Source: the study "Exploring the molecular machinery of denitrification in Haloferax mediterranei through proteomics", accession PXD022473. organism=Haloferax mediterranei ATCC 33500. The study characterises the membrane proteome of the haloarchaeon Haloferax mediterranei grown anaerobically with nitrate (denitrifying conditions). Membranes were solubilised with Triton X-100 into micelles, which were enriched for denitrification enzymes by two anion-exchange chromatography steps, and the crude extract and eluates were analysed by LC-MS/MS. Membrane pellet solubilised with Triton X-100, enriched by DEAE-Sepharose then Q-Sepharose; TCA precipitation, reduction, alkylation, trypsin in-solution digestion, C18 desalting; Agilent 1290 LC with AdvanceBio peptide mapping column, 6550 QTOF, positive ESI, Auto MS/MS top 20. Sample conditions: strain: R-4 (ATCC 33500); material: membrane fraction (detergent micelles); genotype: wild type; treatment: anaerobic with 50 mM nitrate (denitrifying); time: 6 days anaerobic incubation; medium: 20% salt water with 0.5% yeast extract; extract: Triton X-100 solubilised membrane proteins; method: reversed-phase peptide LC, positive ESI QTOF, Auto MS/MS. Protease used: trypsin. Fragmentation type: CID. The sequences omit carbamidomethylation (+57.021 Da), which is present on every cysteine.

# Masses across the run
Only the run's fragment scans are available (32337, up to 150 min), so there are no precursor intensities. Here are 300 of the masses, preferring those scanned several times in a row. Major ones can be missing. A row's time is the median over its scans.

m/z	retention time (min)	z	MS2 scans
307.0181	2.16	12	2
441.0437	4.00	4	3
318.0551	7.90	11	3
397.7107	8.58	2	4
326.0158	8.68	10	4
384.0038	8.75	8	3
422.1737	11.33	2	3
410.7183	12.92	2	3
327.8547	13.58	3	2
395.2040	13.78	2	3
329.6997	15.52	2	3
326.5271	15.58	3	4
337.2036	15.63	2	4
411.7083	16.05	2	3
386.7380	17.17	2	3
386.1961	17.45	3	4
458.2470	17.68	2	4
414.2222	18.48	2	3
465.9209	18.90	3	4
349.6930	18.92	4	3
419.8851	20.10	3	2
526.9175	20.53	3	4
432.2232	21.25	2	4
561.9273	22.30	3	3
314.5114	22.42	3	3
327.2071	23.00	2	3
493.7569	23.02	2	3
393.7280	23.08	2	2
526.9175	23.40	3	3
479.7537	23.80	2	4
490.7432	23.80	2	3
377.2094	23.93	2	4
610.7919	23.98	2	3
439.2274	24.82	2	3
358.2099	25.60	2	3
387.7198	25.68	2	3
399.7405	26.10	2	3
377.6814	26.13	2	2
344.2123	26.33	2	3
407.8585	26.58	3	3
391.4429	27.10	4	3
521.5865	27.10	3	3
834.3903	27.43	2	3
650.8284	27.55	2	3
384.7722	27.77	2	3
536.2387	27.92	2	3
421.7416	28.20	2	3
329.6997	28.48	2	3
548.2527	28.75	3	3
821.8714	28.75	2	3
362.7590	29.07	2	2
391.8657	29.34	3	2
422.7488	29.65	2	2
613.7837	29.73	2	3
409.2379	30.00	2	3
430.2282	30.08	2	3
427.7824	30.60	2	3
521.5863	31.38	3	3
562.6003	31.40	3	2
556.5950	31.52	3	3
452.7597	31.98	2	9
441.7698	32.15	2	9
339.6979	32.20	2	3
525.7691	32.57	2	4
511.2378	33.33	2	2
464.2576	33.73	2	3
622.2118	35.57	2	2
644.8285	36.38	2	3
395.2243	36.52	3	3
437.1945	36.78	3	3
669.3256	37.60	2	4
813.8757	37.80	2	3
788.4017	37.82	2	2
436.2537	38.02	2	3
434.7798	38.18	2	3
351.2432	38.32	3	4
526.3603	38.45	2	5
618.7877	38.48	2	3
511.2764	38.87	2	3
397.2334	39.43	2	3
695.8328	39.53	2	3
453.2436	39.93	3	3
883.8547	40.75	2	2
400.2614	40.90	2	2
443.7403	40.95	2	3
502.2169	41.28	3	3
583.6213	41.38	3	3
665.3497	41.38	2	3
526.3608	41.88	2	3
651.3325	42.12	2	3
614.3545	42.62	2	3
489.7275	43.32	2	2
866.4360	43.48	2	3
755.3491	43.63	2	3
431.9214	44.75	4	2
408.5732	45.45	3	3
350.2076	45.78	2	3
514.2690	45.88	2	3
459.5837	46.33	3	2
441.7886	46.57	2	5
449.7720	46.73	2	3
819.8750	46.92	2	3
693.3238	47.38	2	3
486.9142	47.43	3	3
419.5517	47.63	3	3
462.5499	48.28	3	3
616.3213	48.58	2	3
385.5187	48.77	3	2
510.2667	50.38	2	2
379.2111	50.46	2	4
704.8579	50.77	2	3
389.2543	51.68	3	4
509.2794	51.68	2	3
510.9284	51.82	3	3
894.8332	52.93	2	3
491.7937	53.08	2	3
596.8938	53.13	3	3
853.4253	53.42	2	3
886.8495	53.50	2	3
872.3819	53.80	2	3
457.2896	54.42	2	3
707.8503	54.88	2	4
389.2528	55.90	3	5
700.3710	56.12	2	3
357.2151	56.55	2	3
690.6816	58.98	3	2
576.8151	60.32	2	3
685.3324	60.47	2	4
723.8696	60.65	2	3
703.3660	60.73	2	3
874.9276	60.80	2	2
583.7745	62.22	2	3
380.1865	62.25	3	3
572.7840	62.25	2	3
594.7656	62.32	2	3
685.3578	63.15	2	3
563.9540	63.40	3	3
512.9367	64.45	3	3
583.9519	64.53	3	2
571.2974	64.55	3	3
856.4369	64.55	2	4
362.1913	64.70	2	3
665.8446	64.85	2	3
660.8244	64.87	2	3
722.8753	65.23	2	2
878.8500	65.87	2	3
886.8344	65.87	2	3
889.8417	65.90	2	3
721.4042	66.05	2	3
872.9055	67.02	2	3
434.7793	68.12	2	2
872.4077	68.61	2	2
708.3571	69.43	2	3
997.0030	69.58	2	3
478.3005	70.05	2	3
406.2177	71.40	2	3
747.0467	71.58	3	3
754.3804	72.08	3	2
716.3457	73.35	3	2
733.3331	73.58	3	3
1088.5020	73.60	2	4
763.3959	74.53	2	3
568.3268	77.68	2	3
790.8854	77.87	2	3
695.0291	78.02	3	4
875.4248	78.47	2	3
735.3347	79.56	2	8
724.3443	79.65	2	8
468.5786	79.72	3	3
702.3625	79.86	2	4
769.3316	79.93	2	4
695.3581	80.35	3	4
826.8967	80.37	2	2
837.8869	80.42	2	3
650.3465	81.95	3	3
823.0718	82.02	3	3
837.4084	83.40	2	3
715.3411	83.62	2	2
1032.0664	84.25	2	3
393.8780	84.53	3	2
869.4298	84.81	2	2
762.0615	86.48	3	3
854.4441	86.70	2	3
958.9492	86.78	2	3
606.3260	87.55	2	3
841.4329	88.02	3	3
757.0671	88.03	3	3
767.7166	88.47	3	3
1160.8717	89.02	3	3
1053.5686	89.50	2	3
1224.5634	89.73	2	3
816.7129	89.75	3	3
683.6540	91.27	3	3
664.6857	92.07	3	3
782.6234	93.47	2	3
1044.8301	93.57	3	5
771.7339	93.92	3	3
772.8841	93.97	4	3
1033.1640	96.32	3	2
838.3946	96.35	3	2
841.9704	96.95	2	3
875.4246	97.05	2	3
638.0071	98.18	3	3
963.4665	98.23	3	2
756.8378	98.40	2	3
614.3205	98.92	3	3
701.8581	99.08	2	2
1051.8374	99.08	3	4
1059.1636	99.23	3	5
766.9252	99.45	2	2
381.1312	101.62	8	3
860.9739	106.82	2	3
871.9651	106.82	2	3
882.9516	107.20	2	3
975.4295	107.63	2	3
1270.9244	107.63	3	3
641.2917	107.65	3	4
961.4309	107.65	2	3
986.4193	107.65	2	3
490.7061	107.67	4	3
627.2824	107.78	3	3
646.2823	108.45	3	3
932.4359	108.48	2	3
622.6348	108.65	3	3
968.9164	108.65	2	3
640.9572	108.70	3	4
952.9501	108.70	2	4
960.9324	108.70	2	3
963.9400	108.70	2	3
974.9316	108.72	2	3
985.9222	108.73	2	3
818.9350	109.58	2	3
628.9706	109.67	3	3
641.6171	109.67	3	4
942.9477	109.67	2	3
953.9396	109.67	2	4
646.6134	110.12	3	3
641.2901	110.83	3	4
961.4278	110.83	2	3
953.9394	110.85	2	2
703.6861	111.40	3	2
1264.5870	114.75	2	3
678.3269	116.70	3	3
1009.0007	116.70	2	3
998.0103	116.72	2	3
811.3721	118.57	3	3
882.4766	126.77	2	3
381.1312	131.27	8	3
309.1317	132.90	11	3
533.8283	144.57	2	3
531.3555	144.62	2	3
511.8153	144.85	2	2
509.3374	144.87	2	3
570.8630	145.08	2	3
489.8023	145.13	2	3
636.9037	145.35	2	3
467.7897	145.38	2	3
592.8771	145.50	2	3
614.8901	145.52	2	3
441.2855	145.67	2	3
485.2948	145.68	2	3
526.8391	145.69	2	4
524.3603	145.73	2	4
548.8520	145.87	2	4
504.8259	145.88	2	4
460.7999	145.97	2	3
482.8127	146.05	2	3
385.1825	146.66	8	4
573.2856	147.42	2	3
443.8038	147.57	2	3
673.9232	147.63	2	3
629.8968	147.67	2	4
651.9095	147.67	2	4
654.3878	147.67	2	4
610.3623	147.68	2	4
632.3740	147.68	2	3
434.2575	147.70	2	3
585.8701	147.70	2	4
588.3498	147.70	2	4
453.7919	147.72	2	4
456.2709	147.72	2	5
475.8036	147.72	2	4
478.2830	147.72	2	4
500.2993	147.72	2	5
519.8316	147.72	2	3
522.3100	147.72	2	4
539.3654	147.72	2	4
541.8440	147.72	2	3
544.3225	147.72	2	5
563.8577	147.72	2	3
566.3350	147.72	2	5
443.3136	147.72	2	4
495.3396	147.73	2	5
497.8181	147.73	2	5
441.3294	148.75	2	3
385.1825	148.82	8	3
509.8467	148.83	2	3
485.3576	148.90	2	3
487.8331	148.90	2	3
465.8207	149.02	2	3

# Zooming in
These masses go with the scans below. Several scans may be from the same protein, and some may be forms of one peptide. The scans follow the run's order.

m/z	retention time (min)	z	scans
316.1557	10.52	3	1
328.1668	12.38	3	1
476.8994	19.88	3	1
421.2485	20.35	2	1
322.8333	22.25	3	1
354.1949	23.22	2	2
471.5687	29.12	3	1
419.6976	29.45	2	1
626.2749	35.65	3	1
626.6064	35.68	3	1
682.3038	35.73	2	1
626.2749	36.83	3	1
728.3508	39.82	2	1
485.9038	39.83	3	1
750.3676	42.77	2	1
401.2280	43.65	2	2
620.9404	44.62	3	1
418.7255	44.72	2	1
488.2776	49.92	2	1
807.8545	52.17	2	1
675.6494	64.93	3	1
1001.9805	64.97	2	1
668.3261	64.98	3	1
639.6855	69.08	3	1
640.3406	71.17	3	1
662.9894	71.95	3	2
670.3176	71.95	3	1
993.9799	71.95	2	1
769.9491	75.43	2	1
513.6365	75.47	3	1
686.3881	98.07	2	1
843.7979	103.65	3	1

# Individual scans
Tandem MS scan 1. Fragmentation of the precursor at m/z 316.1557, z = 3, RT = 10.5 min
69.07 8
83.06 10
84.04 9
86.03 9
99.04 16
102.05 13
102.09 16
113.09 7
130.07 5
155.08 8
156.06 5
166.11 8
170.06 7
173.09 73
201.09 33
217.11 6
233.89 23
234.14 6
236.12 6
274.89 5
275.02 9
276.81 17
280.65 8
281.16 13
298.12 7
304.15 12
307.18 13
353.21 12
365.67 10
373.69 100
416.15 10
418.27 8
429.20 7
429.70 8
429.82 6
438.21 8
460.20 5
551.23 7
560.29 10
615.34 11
Match: AEWGGDRR, probability 0.98
Peak identities: 166.11 [y2++], 560.29 [y5+], 280.65 [y5++], 373.69 [y6++], 438.21 [y7++], 201.09 [b2+], 429.20 [y7-H2O++], 429.70 [y7-NH3++], 173.09 [a2+], 416.15 [WGGD internal], 84.04 [immonium E-H2O], 102.05 [immonium E]

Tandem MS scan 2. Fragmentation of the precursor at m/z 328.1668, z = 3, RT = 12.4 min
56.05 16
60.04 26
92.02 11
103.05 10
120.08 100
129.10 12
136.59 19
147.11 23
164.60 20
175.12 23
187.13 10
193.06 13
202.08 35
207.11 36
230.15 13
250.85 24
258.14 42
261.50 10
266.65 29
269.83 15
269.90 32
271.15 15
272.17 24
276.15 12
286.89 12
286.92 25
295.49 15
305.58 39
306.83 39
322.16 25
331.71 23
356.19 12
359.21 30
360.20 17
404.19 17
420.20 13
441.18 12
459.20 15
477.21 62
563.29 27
Match: KGSM[Oxidation]GFSPR, probability 0.90
Peak identities: 175.12 [y1+], 272.17 [y2+], 136.59 [y2++], 359.21 [y3+], 563.29 [y5+], 420.20 [b4+], 477.21 [b5+], 202.08 [b4-NH3++], 459.20 [b5-H2O+], 306.83 [prec-CH4SO+++], 322.16 [prec-H2O+++], 60.04 [immonium S], 120.08 [immonium F]

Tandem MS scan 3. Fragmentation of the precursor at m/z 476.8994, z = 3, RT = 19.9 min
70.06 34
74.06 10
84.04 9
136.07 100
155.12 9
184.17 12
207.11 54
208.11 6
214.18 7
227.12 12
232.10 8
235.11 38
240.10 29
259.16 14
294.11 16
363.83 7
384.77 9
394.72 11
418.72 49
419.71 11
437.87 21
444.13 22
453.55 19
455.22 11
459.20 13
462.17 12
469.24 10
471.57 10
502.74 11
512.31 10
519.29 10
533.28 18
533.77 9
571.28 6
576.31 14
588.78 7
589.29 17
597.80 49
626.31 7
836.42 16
Match: AYEQTPYGM[Oxidation]KPK, probability 0.99
Peak identities: 519.29 [y4+], 576.31 [y5+], 836.42 [y7+], 418.72 [y7++], 469.24 [y8++], 533.28 [y9++], 597.80 [y10++], 235.11 [b2+], 588.78 [y10-H2O++], 207.11 [a2+], 70.06 [immonium P], 136.07 [immonium Y]

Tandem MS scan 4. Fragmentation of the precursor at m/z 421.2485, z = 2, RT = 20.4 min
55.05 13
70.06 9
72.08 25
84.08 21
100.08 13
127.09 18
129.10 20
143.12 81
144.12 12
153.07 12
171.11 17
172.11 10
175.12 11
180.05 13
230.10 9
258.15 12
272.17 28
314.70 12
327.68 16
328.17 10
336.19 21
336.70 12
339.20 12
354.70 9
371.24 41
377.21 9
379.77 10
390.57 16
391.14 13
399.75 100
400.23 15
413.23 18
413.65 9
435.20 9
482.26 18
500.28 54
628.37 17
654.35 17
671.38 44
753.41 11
Match: AVK[Carbamyl]EVPR, probability 0.90
Peak identities: 175.12 [y1+], 272.17 [y2+], 371.24 [y3+], 500.28 [y4+], 671.38 [y5+], 336.19 [y5++], 171.11 [b2+], 482.26 [y4-H2O+], 654.35 [y5-NH3+], 327.68 [y5-NH3++], 143.12 [a2+], 70.06 [immonium P], 72.08 [immonium V]

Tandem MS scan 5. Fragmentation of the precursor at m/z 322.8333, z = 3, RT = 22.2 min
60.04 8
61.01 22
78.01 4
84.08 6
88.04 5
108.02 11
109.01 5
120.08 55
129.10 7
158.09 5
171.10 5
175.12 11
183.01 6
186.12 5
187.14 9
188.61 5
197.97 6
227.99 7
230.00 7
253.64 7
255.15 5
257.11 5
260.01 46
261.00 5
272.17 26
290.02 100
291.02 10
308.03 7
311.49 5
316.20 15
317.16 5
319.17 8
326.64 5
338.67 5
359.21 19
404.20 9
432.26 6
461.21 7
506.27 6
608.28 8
Against scan 2, the neutral mass is about 16.00 Da lighter. Shared peaks include scan 2's y1+, y2+ and y3+. Moved by the same mass: that scan's b4+ to 404.20, b5+ to 461.21.
Match: KGSMGFSPR, probability 0.99
Peak identities: 175.12 [y1+], 272.17 [y2+], 359.21 [y3+], 506.27 [y4+], 253.64 [y4++], 404.20 [b4+], 461.21 [b5+], 608.28 [b6+], 158.09 [y1-NH3+], 171.10 [y3-H2O++], 338.67 [y6-H2O++], 255.15 [b3-H2O+], 317.16 [prec-NH3+++], 60.04 [immonium S], 120.08 [immonium F]

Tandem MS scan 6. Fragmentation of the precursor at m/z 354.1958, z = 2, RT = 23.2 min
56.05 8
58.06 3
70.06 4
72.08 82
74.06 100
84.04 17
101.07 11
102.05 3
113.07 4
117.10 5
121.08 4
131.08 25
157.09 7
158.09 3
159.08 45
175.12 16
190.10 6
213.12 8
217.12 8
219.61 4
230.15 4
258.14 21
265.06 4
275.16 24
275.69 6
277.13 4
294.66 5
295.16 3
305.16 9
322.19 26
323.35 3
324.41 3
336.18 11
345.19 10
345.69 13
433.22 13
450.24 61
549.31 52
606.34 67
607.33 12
Match: TGGGLFR, probability 0.95
Peak identities: 175.12 [y1+], 322.19 [y2+], 549.31 [y5+], 275.16 [y5++], 606.34 [y6+], 159.08 [b2+], 158.09 [y1-NH3+], 305.16 [y2-NH3+], 295.16 [y6-NH3++], 74.06 [a1+], 131.08 [a2+], 345.19 [prec-H2O++]

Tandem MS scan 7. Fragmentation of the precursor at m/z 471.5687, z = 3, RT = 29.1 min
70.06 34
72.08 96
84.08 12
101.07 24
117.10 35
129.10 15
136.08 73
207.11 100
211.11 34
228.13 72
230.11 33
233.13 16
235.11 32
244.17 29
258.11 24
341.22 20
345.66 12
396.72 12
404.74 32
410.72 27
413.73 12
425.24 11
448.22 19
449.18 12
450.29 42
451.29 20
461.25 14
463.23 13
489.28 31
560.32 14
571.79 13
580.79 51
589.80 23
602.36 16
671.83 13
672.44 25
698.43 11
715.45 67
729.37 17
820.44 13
Compared with scan 3, this peptide measures about 15.99 Da lighter. Recurring here: scan 3's b2+. Moved by the same mass, divided by the ion's charge: scan 3's y5+ to 560.32, y7+ to 820.44, y7++ to 410.72, y8++ to 461.25, y10++ to 589.80.
Match: AYEQTPYGMKPK, probability 0.90
Peak identities: 244.17 [y2+], 560.32 [y5+], 820.44 [y7+], 410.72 [y7++], 461.25 [y8++], 589.80 [y10++], 235.11 [b2+], 129.10 [y1-H2O+], 580.79 [y10-H2O++], 207.11 [a2+], 449.18 [PYGM internal], 70.06 [immonium P], 84.08 [immonium K-NH3], 101.07 [immonium Q], 136.08 [immonium Y]

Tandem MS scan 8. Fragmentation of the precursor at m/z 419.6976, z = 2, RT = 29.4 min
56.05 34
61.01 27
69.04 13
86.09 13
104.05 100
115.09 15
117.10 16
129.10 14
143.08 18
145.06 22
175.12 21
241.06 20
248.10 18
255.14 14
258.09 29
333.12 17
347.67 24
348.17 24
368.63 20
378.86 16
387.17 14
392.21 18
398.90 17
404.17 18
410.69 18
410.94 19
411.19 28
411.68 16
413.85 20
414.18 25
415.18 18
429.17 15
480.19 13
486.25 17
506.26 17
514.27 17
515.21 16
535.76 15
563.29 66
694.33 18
Relative to scan 5, the neutral mass is about 128.10 Da lighter. Shared peaks include that scan's y1+ and y4+. Moved by the same mass: that scan's b5+ to 333.12 (b4+ here), b6+ to 480.19 (b5+ here).
Match: GSMGFSPR, probability 0.99
Peak identities: 175.12 [y1+], 506.26 [y4+], 563.29 [y5+], 694.33 [y6+], 347.67 [y6++], 145.06 [b2+], 333.12 [b4+], 480.19 [b5+], 255.14 [y2-NH3+], 258.09 [b3-H2O+], 248.10 [a3+], 410.69 [prec-H2O++], 104.05 [immonium M]

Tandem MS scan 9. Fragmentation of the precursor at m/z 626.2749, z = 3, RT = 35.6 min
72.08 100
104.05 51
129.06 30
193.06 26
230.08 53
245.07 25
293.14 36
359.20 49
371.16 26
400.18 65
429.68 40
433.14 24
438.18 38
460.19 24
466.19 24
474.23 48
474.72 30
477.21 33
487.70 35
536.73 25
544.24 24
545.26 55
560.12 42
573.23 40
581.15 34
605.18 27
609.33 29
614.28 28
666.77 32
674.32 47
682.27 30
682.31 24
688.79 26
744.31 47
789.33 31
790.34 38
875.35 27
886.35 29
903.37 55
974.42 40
Match: AGMTHVM[Oxidation]MVNDEADSPR, probability 0.70; AGM[Oxidation]THVMMVNDEADSPR, probability 0.25
Peak identities (first sequence): 359.20 [y3+], 474.23 [y4+], 545.26 [y5+], 674.32 [y6+], 789.33 [y7+], 903.37 [y8+], 129.06 [b2+], 744.31 [b7+], 875.35 [b8+], 438.18 [b8++], 974.42 [b9+], 666.77 [b12++], 886.35 [y8-NH3+], 230.08 [ND internal], 245.07 [DE internal], 371.16 [ADSP internal], 460.19 [MVND internal], 477.21 [VM[Oxidation]MV internal], 72.08 [immonium V], 104.05 [immonium M]

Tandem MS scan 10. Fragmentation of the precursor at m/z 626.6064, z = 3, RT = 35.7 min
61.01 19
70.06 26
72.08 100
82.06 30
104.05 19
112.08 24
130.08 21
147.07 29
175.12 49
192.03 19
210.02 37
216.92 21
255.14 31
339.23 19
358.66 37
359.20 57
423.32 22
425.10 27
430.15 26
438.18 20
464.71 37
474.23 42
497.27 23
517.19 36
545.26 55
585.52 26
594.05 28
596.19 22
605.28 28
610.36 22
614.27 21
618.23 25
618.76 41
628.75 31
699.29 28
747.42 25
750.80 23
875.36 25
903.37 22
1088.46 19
Match: AGMTHVMM[Oxidation]VNDEADSPR picked at isotope +1, probability 0.45; AGMTHVM[Oxidation]MVNDEADSPR picked at isotope +1, probability 0.35; AGM[Oxidation]THVMMVNDEADSPR picked at isotope +1, probability 0.10
Peak identities (first sequence): 175.12 [y1+], 359.20 [y3+], 474.23 [y4+], 545.26 [y5+], 903.37 [y8+], 875.36 [b8+], 438.18 [b8++], 1088.46 [b10+], 255.14 [y2-NH3+], 750.80 [b14-H2O++], 70.06 [immonium P], 72.08 [immonium V], 104.05 [immonium M]

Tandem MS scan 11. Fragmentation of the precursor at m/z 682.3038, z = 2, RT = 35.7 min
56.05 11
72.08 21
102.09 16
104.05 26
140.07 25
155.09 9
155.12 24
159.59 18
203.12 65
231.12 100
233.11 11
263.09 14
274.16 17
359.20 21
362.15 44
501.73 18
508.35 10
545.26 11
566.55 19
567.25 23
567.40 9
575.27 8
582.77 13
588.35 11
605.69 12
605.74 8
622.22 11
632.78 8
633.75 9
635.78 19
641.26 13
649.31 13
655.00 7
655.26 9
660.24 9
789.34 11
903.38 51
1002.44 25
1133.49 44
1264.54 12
Match: VMMVNDEADSPR, probability 0.99
Peak identities: 359.20 [y3+], 545.26 [y5+], 789.34 [y7+], 903.38 [y8+], 1002.44 [y9+], 501.73 [y9++], 1133.49 [y10+], 567.25 [y10++], 1264.54 [y11+], 632.78 [y11++], 231.12 [b2+], 362.15 [b3+], 575.27 [b5+], 203.12 [a2+], 72.08 [immonium V], 104.05 [immonium M]

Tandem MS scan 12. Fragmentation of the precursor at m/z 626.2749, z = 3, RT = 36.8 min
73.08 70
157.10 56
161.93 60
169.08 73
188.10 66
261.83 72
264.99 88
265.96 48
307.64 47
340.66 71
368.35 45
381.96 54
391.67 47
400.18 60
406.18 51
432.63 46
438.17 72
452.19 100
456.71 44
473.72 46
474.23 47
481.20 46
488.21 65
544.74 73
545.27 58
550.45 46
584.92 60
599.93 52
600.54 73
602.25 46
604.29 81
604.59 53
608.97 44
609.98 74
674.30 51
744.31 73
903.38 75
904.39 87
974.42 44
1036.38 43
Against scan 11, this peptide measures about 513.21 Da heavier. The peaks in common include that scan's y5+ and y8+. Shifted by that mass: that scan's b2+ to 744.31 (b7+ here).
Match: AGMTHVM[Oxidation]MVNDEADSPR, probability 0.65; AGM[Oxidation]THVMMVNDEADSPR, probability 0.25; another sequence or form, probability 0.10
Peak identities (first sequence): 474.23 [y4+], 545.27 [y5+], 674.30 [y6+], 903.38 [y8+], 452.19 [y8++], 744.31 [b7+], 438.17 [b8++], 974.42 [b9+], 544.74 [b10++], 602.25 [b11++]

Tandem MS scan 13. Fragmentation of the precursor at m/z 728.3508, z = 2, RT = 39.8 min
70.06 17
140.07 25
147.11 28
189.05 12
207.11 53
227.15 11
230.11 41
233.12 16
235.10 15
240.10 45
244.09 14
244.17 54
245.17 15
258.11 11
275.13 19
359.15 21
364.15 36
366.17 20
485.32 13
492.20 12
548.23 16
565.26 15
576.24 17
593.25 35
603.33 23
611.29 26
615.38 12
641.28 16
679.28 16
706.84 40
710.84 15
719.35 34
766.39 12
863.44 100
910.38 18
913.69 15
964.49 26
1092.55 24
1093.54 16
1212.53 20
Relative to scan 7, this peptide measures about 43.00 Da heavier. The peaks in common include that scan's b2+ and y2+. Shifted by that mass, divided by the ion's charge: that scan's y5+ to 603.33, y7+ to 863.44, y10++ to 611.29.
Match: AYEQTPYGMK[Carbamyl]PK, probability 0.85; another sequence or form, probability 0.15
Peak identities: 147.11 [y1+], 244.17 [y2+], 603.33 [y5+], 766.39 [y6+], 863.44 [y7+], 964.49 [y8+], 1092.55 [y9+], 611.29 [y10++], 235.10 [b2+], 364.15 [b3+], 492.20 [b4+], 593.25 [b5+], 1212.53 [b10+], 576.24 [b5-NH3+], 207.11 [a2+], 565.26 [a5+], 719.35 [prec-H2O++], 230.11 [QT internal], 240.10 [EQ-H2O internal], 258.11 [EQ internal], 70.06 [immonium P]

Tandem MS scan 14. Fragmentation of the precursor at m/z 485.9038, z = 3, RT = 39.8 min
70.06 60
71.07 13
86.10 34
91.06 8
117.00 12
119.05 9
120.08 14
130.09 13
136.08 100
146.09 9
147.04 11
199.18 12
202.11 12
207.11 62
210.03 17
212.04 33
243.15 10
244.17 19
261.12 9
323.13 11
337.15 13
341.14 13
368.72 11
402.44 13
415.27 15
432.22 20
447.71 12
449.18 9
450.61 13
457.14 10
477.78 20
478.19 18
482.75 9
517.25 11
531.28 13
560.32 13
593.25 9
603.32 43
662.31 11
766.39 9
Same neutral mass as scan 13, at another charge and at about the same time. Recurring here: that scan's b5+, y2+, y5+ and y6+.
Match: AYEQTPYGMK[Carbamyl]PK, probability 0.80; AYEQTPYGMKPK[Carbamyl], probability 0.10
Peak identities (first sequence): 244.17 [y2+], 415.27 [y3+], 603.32 [y5+], 766.39 [y6+], 432.22 [y7++], 482.75 [y8++], 593.25 [b5+], 130.09 [y1-NH3+], 207.11 [a2+], 449.18 [PYGM internal], 70.06 [immonium P], 136.08 [immonium Y], 71.07 [immonium P M+1]

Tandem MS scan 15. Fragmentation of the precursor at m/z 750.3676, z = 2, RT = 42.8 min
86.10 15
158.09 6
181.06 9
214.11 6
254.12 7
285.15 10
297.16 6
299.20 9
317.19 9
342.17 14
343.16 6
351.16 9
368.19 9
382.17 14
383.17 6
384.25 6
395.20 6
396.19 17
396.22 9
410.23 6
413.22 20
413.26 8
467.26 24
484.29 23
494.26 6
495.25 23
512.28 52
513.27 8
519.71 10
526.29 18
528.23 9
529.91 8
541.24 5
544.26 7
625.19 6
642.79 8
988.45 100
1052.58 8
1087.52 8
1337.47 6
Match: GGINAVPEGQMEAAR, probability 0.90
Peak identities: 317.19 [y3+], 988.45 [y9+], 1087.52 [y10+], 544.26 [y10++], 342.17 [b4+], 413.22 [b5+], 512.28 [b6+], 158.09 [y1-NH3+], 395.20 [b5-H2O+], 396.19 [b5-NH3+], 495.25 [b6-NH3+], 484.29 [a6+], 285.15 [GIN internal], 86.10 [immonium L/I]

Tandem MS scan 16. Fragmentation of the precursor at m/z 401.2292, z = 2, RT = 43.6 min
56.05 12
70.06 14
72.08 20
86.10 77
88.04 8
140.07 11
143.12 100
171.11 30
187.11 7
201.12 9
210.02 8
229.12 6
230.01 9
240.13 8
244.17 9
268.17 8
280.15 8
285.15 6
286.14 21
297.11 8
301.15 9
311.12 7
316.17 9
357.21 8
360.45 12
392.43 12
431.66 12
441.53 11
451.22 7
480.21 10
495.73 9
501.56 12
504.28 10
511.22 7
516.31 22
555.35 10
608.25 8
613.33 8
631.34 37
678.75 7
Match: unassigned

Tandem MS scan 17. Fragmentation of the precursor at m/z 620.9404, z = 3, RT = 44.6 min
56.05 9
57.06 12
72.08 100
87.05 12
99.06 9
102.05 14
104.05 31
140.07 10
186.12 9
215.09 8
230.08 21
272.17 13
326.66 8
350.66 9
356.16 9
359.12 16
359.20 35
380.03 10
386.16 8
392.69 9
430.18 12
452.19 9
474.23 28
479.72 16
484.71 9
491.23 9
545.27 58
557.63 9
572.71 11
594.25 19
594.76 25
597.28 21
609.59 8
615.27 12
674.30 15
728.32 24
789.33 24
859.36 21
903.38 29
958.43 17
Against scan 11, this peptide measures about 497.21 Da heavier. The peaks in common include scan 11's y3+, y5+, y7+ and y8+. Moved by the same mass: that scan's b2+ to 728.32 (b7+ here), b3+ to 859.36 (b8+ here).
Match: AGMTHVMMVNDEADSPR, probability 0.99
Peak identities: 272.17 [y2+], 359.20 [y3+], 474.23 [y4+], 545.27 [y5+], 674.30 [y6+], 789.33 [y7+], 903.38 [y8+], 452.19 [y8++], 597.28 [b6+], 728.32 [b7+], 859.36 [b8+], 430.18 [b8++], 958.43 [b9+], 479.72 [b9++], 594.25 [b11++], 386.16 [y7-H2O++], 615.27 [prec-NH3+++], 230.08 [ND internal], 359.12 [NDE internal], 72.08 [immonium V], 87.05 [immonium N], 102.05 [immonium E], 104.05 [immonium M], 594.76 [b11++ M+1]

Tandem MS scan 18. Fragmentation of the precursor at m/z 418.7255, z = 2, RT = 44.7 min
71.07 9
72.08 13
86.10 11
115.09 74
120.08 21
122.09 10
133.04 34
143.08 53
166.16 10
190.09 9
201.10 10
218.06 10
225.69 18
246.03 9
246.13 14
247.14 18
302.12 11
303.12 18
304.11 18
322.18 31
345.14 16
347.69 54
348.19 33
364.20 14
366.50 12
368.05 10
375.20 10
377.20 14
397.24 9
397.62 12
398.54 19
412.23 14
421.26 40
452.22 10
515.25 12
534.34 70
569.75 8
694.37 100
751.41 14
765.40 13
Match: AACLVFR, probability 0.99
Peak identities: 322.18 [y2+], 421.26 [y3+], 534.34 [y4+], 694.37 [y5+], 347.69 [y5++], 765.40 [y6+], 143.08 [b2+], 303.12 [b3+], 115.09 [a2+], 247.14 [VF internal], 72.08 [immonium V], 86.10 [immonium L/I], 120.08 [immonium F], 133.04 [immonium C(cam)]

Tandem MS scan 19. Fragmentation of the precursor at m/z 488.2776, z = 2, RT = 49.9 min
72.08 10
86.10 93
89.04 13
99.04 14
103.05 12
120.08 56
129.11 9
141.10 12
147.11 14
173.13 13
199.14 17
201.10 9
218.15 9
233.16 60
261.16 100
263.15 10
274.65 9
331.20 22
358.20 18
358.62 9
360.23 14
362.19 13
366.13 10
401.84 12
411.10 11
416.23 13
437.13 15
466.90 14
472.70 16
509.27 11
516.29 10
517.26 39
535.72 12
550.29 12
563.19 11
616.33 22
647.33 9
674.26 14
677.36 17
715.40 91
Match: FLVVADPSK, probability 0.99
Peak identities: 147.11 [y1+], 331.20 [y3+], 517.26 [y5+], 616.33 [y6+], 715.40 [y7+], 358.20 [y7++], 261.16 [b2+], 360.23 [b3+], 233.16 [a2+], 72.08 [immonium V], 86.10 [immonium L/I], 120.08 [immonium F]

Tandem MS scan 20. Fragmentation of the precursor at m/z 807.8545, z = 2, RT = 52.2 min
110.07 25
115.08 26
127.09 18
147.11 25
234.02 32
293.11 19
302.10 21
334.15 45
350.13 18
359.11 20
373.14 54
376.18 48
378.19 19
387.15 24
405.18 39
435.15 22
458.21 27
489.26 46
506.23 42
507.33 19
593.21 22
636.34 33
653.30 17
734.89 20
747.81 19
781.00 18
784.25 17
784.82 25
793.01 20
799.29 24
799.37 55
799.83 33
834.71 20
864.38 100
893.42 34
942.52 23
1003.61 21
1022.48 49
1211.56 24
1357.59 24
Match: AADDGYEEQFLNDK, probability 0.99
Peak identities: 147.11 [y1+], 376.18 [y3+], 489.26 [y4+], 636.34 [y5+], 893.42 [y7+], 1022.48 [y8+], 1357.59 [y11+], 373.14 [b4+], 593.21 [b6+], 115.08 [a2+], 302.10 [ADD internal], 350.13 [GYE internal], 387.15 [EEQ internal]

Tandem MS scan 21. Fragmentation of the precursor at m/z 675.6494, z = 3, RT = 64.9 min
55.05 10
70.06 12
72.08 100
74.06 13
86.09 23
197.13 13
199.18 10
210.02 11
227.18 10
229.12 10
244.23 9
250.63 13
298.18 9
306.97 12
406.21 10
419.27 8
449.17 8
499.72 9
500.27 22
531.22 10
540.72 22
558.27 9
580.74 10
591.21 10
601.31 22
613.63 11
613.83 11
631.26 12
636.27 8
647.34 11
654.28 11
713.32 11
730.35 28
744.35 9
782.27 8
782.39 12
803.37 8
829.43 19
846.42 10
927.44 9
Match: EGM[Oxidation]EESVPVTVVETPPMR + a sodium ion in place of a proton (+21.982 Da) (site open), probability 0.40; another sequence or form, probability 0.60
Peak identities: 500.27 [y4+], 250.63 [y4++], 601.31 [y5+], 730.35 [y6+], 829.43 [y7+], 846.42 [y15++], 713.32 [y6-NH3+], 406.21 [y7-H2O++], 782.27 [b7-H2O+], 197.13 [VP internal], 229.12 [VE internal], 298.18 [PVT internal], 70.06 [immonium P], 72.08 [immonium V], 74.06 [immonium T]

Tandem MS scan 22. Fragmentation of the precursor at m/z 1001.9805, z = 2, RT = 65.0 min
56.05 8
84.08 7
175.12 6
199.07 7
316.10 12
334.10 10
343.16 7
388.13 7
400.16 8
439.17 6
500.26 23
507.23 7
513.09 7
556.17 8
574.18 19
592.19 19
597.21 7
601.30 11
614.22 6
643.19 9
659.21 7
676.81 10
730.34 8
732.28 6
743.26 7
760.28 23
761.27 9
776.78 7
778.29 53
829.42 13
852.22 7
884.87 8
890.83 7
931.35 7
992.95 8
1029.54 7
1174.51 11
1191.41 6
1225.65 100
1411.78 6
Match: EGM[Oxidation]EESVPVTVVETPPMR, probability 0.99
Peak identities: 175.12 [y1+], 500.26 [y4+], 601.30 [y5+], 730.34 [y6+], 829.42 [y7+], 1029.54 [y9+], 1225.65 [y11+], 1411.78 [y13+], 334.10 [b3+], 592.19 [b5+], 778.29 [b7+], 1174.51 [b11+], 316.10 [b3-H2O+], 574.18 [b5-H2O+], 760.28 [b7-H2O+], 992.95 [prec-H2O++]

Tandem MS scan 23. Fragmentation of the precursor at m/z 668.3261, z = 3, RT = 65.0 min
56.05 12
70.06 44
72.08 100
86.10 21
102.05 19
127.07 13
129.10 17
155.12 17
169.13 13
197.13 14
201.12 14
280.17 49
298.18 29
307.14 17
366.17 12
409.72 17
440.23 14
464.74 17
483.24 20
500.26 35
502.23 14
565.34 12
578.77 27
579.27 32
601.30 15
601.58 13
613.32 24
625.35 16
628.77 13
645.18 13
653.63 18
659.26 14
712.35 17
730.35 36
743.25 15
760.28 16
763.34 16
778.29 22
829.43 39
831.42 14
Same neutral mass as scan 22, at another charge and at about the same time. Shared peaks include scan 22's b7+, y4+, y5+, y6+ and y7+.
Match: EGM[Oxidation]EESVPVTVVETPPMR, probability 0.90
Peak identities: 500.26 [y4+], 601.30 [y5+], 730.35 [y6+], 829.43 [y7+], 464.74 [y8++], 613.32 [y11++], 778.29 [b7+], 483.24 [y4-NH3+], 712.35 [y6-H2O+], 760.28 [b7-H2O+], 102.05 [a1+], 169.13 [VP-CO internal], 197.13 [VP internal], 201.12 [VT internal], 280.17 [PVT-H2O internal], 298.18 [PVT internal], 625.35 [PVTVVE internal], 70.06 [immonium P], 72.08 [immonium V]

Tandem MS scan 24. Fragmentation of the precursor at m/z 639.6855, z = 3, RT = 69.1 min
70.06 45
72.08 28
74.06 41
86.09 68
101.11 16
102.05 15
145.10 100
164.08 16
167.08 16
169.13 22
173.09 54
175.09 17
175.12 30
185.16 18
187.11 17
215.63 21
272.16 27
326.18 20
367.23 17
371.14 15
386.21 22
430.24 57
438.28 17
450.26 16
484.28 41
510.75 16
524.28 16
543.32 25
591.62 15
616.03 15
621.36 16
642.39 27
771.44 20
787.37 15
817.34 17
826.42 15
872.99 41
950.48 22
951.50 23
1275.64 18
Match: TAETLSHPIPVEVLPSAR, probability 0.90
Peak identities: 175.12 [y1+], 430.24 [y4+], 215.63 [y4++], 543.32 [y5+], 272.16 [y5++], 642.39 [y6+], 771.44 [y7+], 484.28 [y9++], 872.99 [y16++], 173.09 [b2+], 950.48 [b9+], 524.28 [b10++], 1275.64 [b12+], 74.06 [a1+], 145.10 [a2+], 70.06 [immonium P], 72.08 [immonium V], 86.09 [immonium L/I], 102.05 [immonium E]

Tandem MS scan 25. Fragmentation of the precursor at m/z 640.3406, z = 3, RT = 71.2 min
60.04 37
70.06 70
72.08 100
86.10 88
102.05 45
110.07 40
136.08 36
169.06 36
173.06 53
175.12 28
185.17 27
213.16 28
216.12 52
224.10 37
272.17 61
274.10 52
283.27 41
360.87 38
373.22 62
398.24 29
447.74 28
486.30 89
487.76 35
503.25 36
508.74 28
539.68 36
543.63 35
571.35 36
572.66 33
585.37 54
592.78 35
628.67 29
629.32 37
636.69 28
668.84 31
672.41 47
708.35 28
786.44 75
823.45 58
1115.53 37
Match: EGSPGLLHNDLNSVLTPR, probability 0.90
Peak identities: 175.12 [y1+], 272.17 [y2+], 373.22 [y3+], 486.30 [y4+], 585.37 [y5+], 672.41 [y6+], 786.44 [y7+], 823.45 [y15++], 274.10 [b3+], 169.06 [b2-H2O+], 1115.53 [b11-H2O+], 708.35 [b14-H2O++], 102.05 [a1+], 60.04 [immonium S], 70.06 [immonium P], 72.08 [immonium V], 86.10 [immonium L/I], 110.07 [immonium H]

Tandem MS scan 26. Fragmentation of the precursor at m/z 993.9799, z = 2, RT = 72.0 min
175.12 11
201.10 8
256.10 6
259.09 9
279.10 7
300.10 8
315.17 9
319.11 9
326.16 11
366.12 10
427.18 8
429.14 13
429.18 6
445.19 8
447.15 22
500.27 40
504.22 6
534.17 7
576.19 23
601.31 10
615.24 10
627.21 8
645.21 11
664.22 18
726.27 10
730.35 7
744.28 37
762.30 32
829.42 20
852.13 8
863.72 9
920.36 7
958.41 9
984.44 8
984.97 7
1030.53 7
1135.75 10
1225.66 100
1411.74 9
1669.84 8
Relative to scan 22, the neutral mass is about 16.00 Da lighter. Shared peaks include that scan's y1+, y4+, y5+, y6+, y7+ and y11+. Moved by the same mass: that scan's b5+ to 576.19, b7+ to 762.30.
Match: EGMEESVPVTVVETPPMR, probability 0.99
Peak identities: 175.12 [y1+], 500.27 [y4+], 601.31 [y5+], 730.35 [y6+], 829.42 [y7+], 1225.66 [y11+], 1411.74 [y13+], 1669.84 [y15+], 447.15 [b4+], 576.19 [b5+], 762.30 [b7+], 958.41 [b9+], 300.10 [b3-H2O+], 429.14 [b4-H2O+], 645.21 [b6-H2O+], 744.28 [b7-H2O+], 984.97 [prec-H2O++], 259.09 [EE internal]

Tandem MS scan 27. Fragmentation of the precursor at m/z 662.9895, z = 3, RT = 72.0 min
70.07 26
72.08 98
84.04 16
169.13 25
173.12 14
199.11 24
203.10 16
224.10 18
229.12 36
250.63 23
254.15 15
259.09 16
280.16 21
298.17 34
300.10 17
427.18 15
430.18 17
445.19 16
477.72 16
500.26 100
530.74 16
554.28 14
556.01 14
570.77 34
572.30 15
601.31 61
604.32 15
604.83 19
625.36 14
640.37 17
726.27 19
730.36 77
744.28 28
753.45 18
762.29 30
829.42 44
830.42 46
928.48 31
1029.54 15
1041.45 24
Same neutral mass as scan 26, at another charge and at about the same time. The peaks in common include scan 26's b7+, y4+, y5+, y6+ and y7+.
Match: EGMEESVPVTVVETPPMR, probability 0.90
Peak identities: 500.26 [y4+], 250.63 [y4++], 601.31 [y5+], 730.36 [y6+], 829.42 [y7+], 928.48 [y8+], 1029.54 [y9+], 762.29 [b7+], 300.10 [b3-H2O+], 744.28 [b7-H2O+], 1041.45 [b10-H2O+], 199.11 [TP internal], 280.16 [PVT-H2O internal], 298.17 [PVT internal], 445.19 [EESV internal], 625.36 [PVTVVE internal], 70.07 [immonium P], 72.08 [immonium V], 84.04 [immonium E-H2O], 830.42 [y7+ M+1]

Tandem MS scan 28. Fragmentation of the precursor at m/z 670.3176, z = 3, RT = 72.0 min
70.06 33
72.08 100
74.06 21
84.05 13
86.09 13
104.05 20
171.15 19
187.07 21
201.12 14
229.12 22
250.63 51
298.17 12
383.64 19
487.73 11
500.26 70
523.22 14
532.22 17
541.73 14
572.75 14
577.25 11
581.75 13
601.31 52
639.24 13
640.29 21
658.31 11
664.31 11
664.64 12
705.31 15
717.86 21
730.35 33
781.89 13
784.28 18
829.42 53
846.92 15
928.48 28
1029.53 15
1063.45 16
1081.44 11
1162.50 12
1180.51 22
Compared with scan 27, the neutral mass is about 21.98 Da heavier. Recurring here: scan 27's y4+, y4++, y5+, y6+, y7+, y8+ and y9+. Shifted by that mass: that scan's b7+ to 784.28.
Match: EGMEESVPVTVVETPPMR plus a sodium ion in place of a proton (+21.982 Da), site not determined, probability 0.90
Peak identities: 500.26 [y4+], 250.63 [y4++], 601.31 [y5+], 730.35 [y6+], 829.42 [y7+], 928.48 [y8+], 1029.53 [y9+], 781.89 [y14++], 187.07 [b2+], 784.28 [b7+], 1081.44 [b10+], 1180.51 [b11+], 1063.45 [b10-H2O+], 1162.50 [b11-H2O+], 664.31 [prec-H2O+++], 664.64 [prec-NH3+++], 229.12 [VE internal], 298.17 [PVT internal], 70.06 [immonium P], 72.08 [immonium V], 74.06 [immonium T], 84.05 [immonium E-H2O], 104.05 [immonium M]

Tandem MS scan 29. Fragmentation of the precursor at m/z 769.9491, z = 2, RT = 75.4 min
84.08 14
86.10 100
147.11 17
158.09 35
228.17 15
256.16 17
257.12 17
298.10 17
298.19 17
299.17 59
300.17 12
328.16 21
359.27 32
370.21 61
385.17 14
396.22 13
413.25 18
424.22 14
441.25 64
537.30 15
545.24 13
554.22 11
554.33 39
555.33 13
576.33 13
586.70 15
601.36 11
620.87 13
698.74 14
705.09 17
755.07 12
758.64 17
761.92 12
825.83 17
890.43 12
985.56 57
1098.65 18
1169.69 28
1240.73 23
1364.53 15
Match: NALAAIGNDQVILVK, probability 0.90
Peak identities: 147.11 [y1+], 359.27 [y3+], 985.56 [y9+], 1098.65 [y10+], 1169.69 [y11+], 1240.73 [y12+], 620.87 [y12++], 299.17 [b3+], 370.21 [b4+], 441.25 [b5+], 554.33 [b6+], 424.22 [b5-NH3+], 537.30 [b6-NH3+], 158.09 [a2+], 256.16 [ALA internal], 86.10 [immonium L/I]

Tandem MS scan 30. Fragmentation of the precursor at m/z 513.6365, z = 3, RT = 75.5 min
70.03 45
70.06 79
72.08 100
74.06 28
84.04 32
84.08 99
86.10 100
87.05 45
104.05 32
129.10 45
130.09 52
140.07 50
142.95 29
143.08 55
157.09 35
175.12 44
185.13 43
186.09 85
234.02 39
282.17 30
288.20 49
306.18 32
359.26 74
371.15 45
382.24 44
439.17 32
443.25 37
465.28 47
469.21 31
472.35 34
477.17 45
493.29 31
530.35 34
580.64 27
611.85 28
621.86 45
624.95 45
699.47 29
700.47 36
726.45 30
Match: NALAAIGNDQVILVK, probability 0.90
Peak identities: 74.06 [y1++], 359.26 [y3+], 472.35 [y4+], 699.47 [y6+], 493.29 [y9++], 186.09 [b2+], 129.10 [y1-H2O+], 130.09 [y1-NH3+], 611.85 [y12-H2O++], 87.05 [a1+], 72.08 [immonium V], 84.04 [immonium Q-NH3], 84.08 [immonium K-NH3], 86.10 [immonium L/I]

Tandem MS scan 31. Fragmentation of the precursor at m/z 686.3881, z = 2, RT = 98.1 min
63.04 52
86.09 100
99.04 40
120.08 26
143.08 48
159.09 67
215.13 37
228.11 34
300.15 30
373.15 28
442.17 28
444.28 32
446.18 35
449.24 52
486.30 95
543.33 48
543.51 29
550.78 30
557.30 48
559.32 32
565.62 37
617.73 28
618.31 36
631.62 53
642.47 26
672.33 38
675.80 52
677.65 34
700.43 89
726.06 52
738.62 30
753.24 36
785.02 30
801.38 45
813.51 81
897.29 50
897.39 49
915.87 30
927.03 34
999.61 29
Match: DAWSVLTLPTIR, probability 0.90
Peak identities: 486.30 [y4+], 700.43 [y6+], 813.51 [y7+], 999.61 [y9+], 373.15 [b3+], 672.33 [b6+], 442.17 [b4-H2O+], 86.09 [immonium L/I], 159.09 [immonium W]

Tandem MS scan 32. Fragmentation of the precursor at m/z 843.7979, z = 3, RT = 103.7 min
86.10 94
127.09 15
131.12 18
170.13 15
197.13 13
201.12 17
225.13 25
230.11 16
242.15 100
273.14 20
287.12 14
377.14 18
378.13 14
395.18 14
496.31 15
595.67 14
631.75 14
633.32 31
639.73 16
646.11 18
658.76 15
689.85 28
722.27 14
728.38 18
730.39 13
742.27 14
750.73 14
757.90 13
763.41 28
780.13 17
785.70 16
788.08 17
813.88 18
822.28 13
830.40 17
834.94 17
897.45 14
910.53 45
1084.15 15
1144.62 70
Match: no reliable match

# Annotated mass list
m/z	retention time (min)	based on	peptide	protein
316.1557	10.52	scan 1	AEWGGDRR	glnP
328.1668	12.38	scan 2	KGSM[Oxidation]GFSPR	rplC
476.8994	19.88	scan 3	AYEQTPYGM[Oxidation]KPK	rplC
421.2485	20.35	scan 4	AVK[Carbamyl]EVPR	rplC
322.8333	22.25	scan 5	KGSMGFSPR	rplC
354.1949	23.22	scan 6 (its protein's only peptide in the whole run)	TGGGLFR	Uncharacterized protein (M0JBF6) (rests on one peptide)
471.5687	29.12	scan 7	AYEQTPYGMKPK	rplC
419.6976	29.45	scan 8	GSMGFSPR	rplC
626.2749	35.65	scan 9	AGMTHVM[Oxidation]MVNDEADSPR (site uncertain)	rplC
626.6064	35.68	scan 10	AGMTHVMM[Oxidation]VNDEADSPR picked at isotope +1 (site uncertain)	rplC
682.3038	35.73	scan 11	VMMVNDEADSPR	rplC
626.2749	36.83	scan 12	AGMTHVM[Oxidation]MVNDEADSPR (site uncertain)	rplC
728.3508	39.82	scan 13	AYEQTPYGMK[Carbamyl]PK	rplC
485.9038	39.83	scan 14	AYEQTPYGMK[Carbamyl]PK (site uncertain)	rplC
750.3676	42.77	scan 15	GGINAVPEGQMEAAR	glnP
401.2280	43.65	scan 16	unassigned	-
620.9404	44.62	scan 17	AGMTHVMMVNDEADSPR	rplC
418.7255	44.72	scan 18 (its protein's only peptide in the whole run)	AACLVFR	tbp4 (rests on one peptide)
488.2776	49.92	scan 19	FLVVADPSK	rpiA
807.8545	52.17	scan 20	AADDGYEEQFLNDK	glnP
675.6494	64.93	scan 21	EGM[Oxidation]EESVPVTVVETPPMR, carrying a sodium ion in place of a proton (+21.982 Da) at an undetermined site (only a guess)	rplC, if the peptide is right
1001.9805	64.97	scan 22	EGM[Oxidation]EESVPVTVVETPPMR	rplC
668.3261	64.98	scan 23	EGM[Oxidation]EESVPVTVVETPPMR	rplC
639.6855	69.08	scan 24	TAETLSHPIPVEVLPSAR	rpiA
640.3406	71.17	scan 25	EGSPGLLHNDLNSVLTPR	gvpD
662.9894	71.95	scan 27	EGMEESVPVTVVETPPMR	rplC
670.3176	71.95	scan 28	EGMEESVPVTVVETPPMR, carrying a sodium ion in place of a proton (+21.982 Da) at an undetermined site	rplC
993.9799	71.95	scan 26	EGMEESVPVTVVETPPMR	rplC
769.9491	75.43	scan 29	NALAAIGNDQVILVK	glnP
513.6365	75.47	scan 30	NALAAIGNDQVILVK	glnP
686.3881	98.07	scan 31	DAWSVLTLPTIR	gvpD
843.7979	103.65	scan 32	unassigned	-

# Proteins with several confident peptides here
- Scans 1, 15, 20, 29 and 30: 4 peptides of ABC-type glutamine/glutamate/polar amino acids transport system, permease protein (glnP, I3R7B5). These scans cover residues 10-23, 165-179, 200-214 and 270-277 of its 277 residues.
- Scans 2, 3, 4, 5, 7, 8, 9, 10, 11, 12, 13, 14, 17, 22, 23, 26, 27 and 28: 7 peptides of Large ribosomal subunit protein uL3 (rplC, I3R7Q9). These scans cover residues 9-17, 20-26, 47-81 and 87-98 of its 338 residues. Scan 21 may belong here too.
- Scans 19 and 24: 2 peptides of Ribose-5-phosphate isomerase A (rpiA, I3R125). These scans cover residues 120-146 of its 230 residues.
- Scans 25 and 31: 2 peptides of Protein GvpD (gvpD, Q02229). These scans cover residues 294-305 and 321-338 of its 545 residues.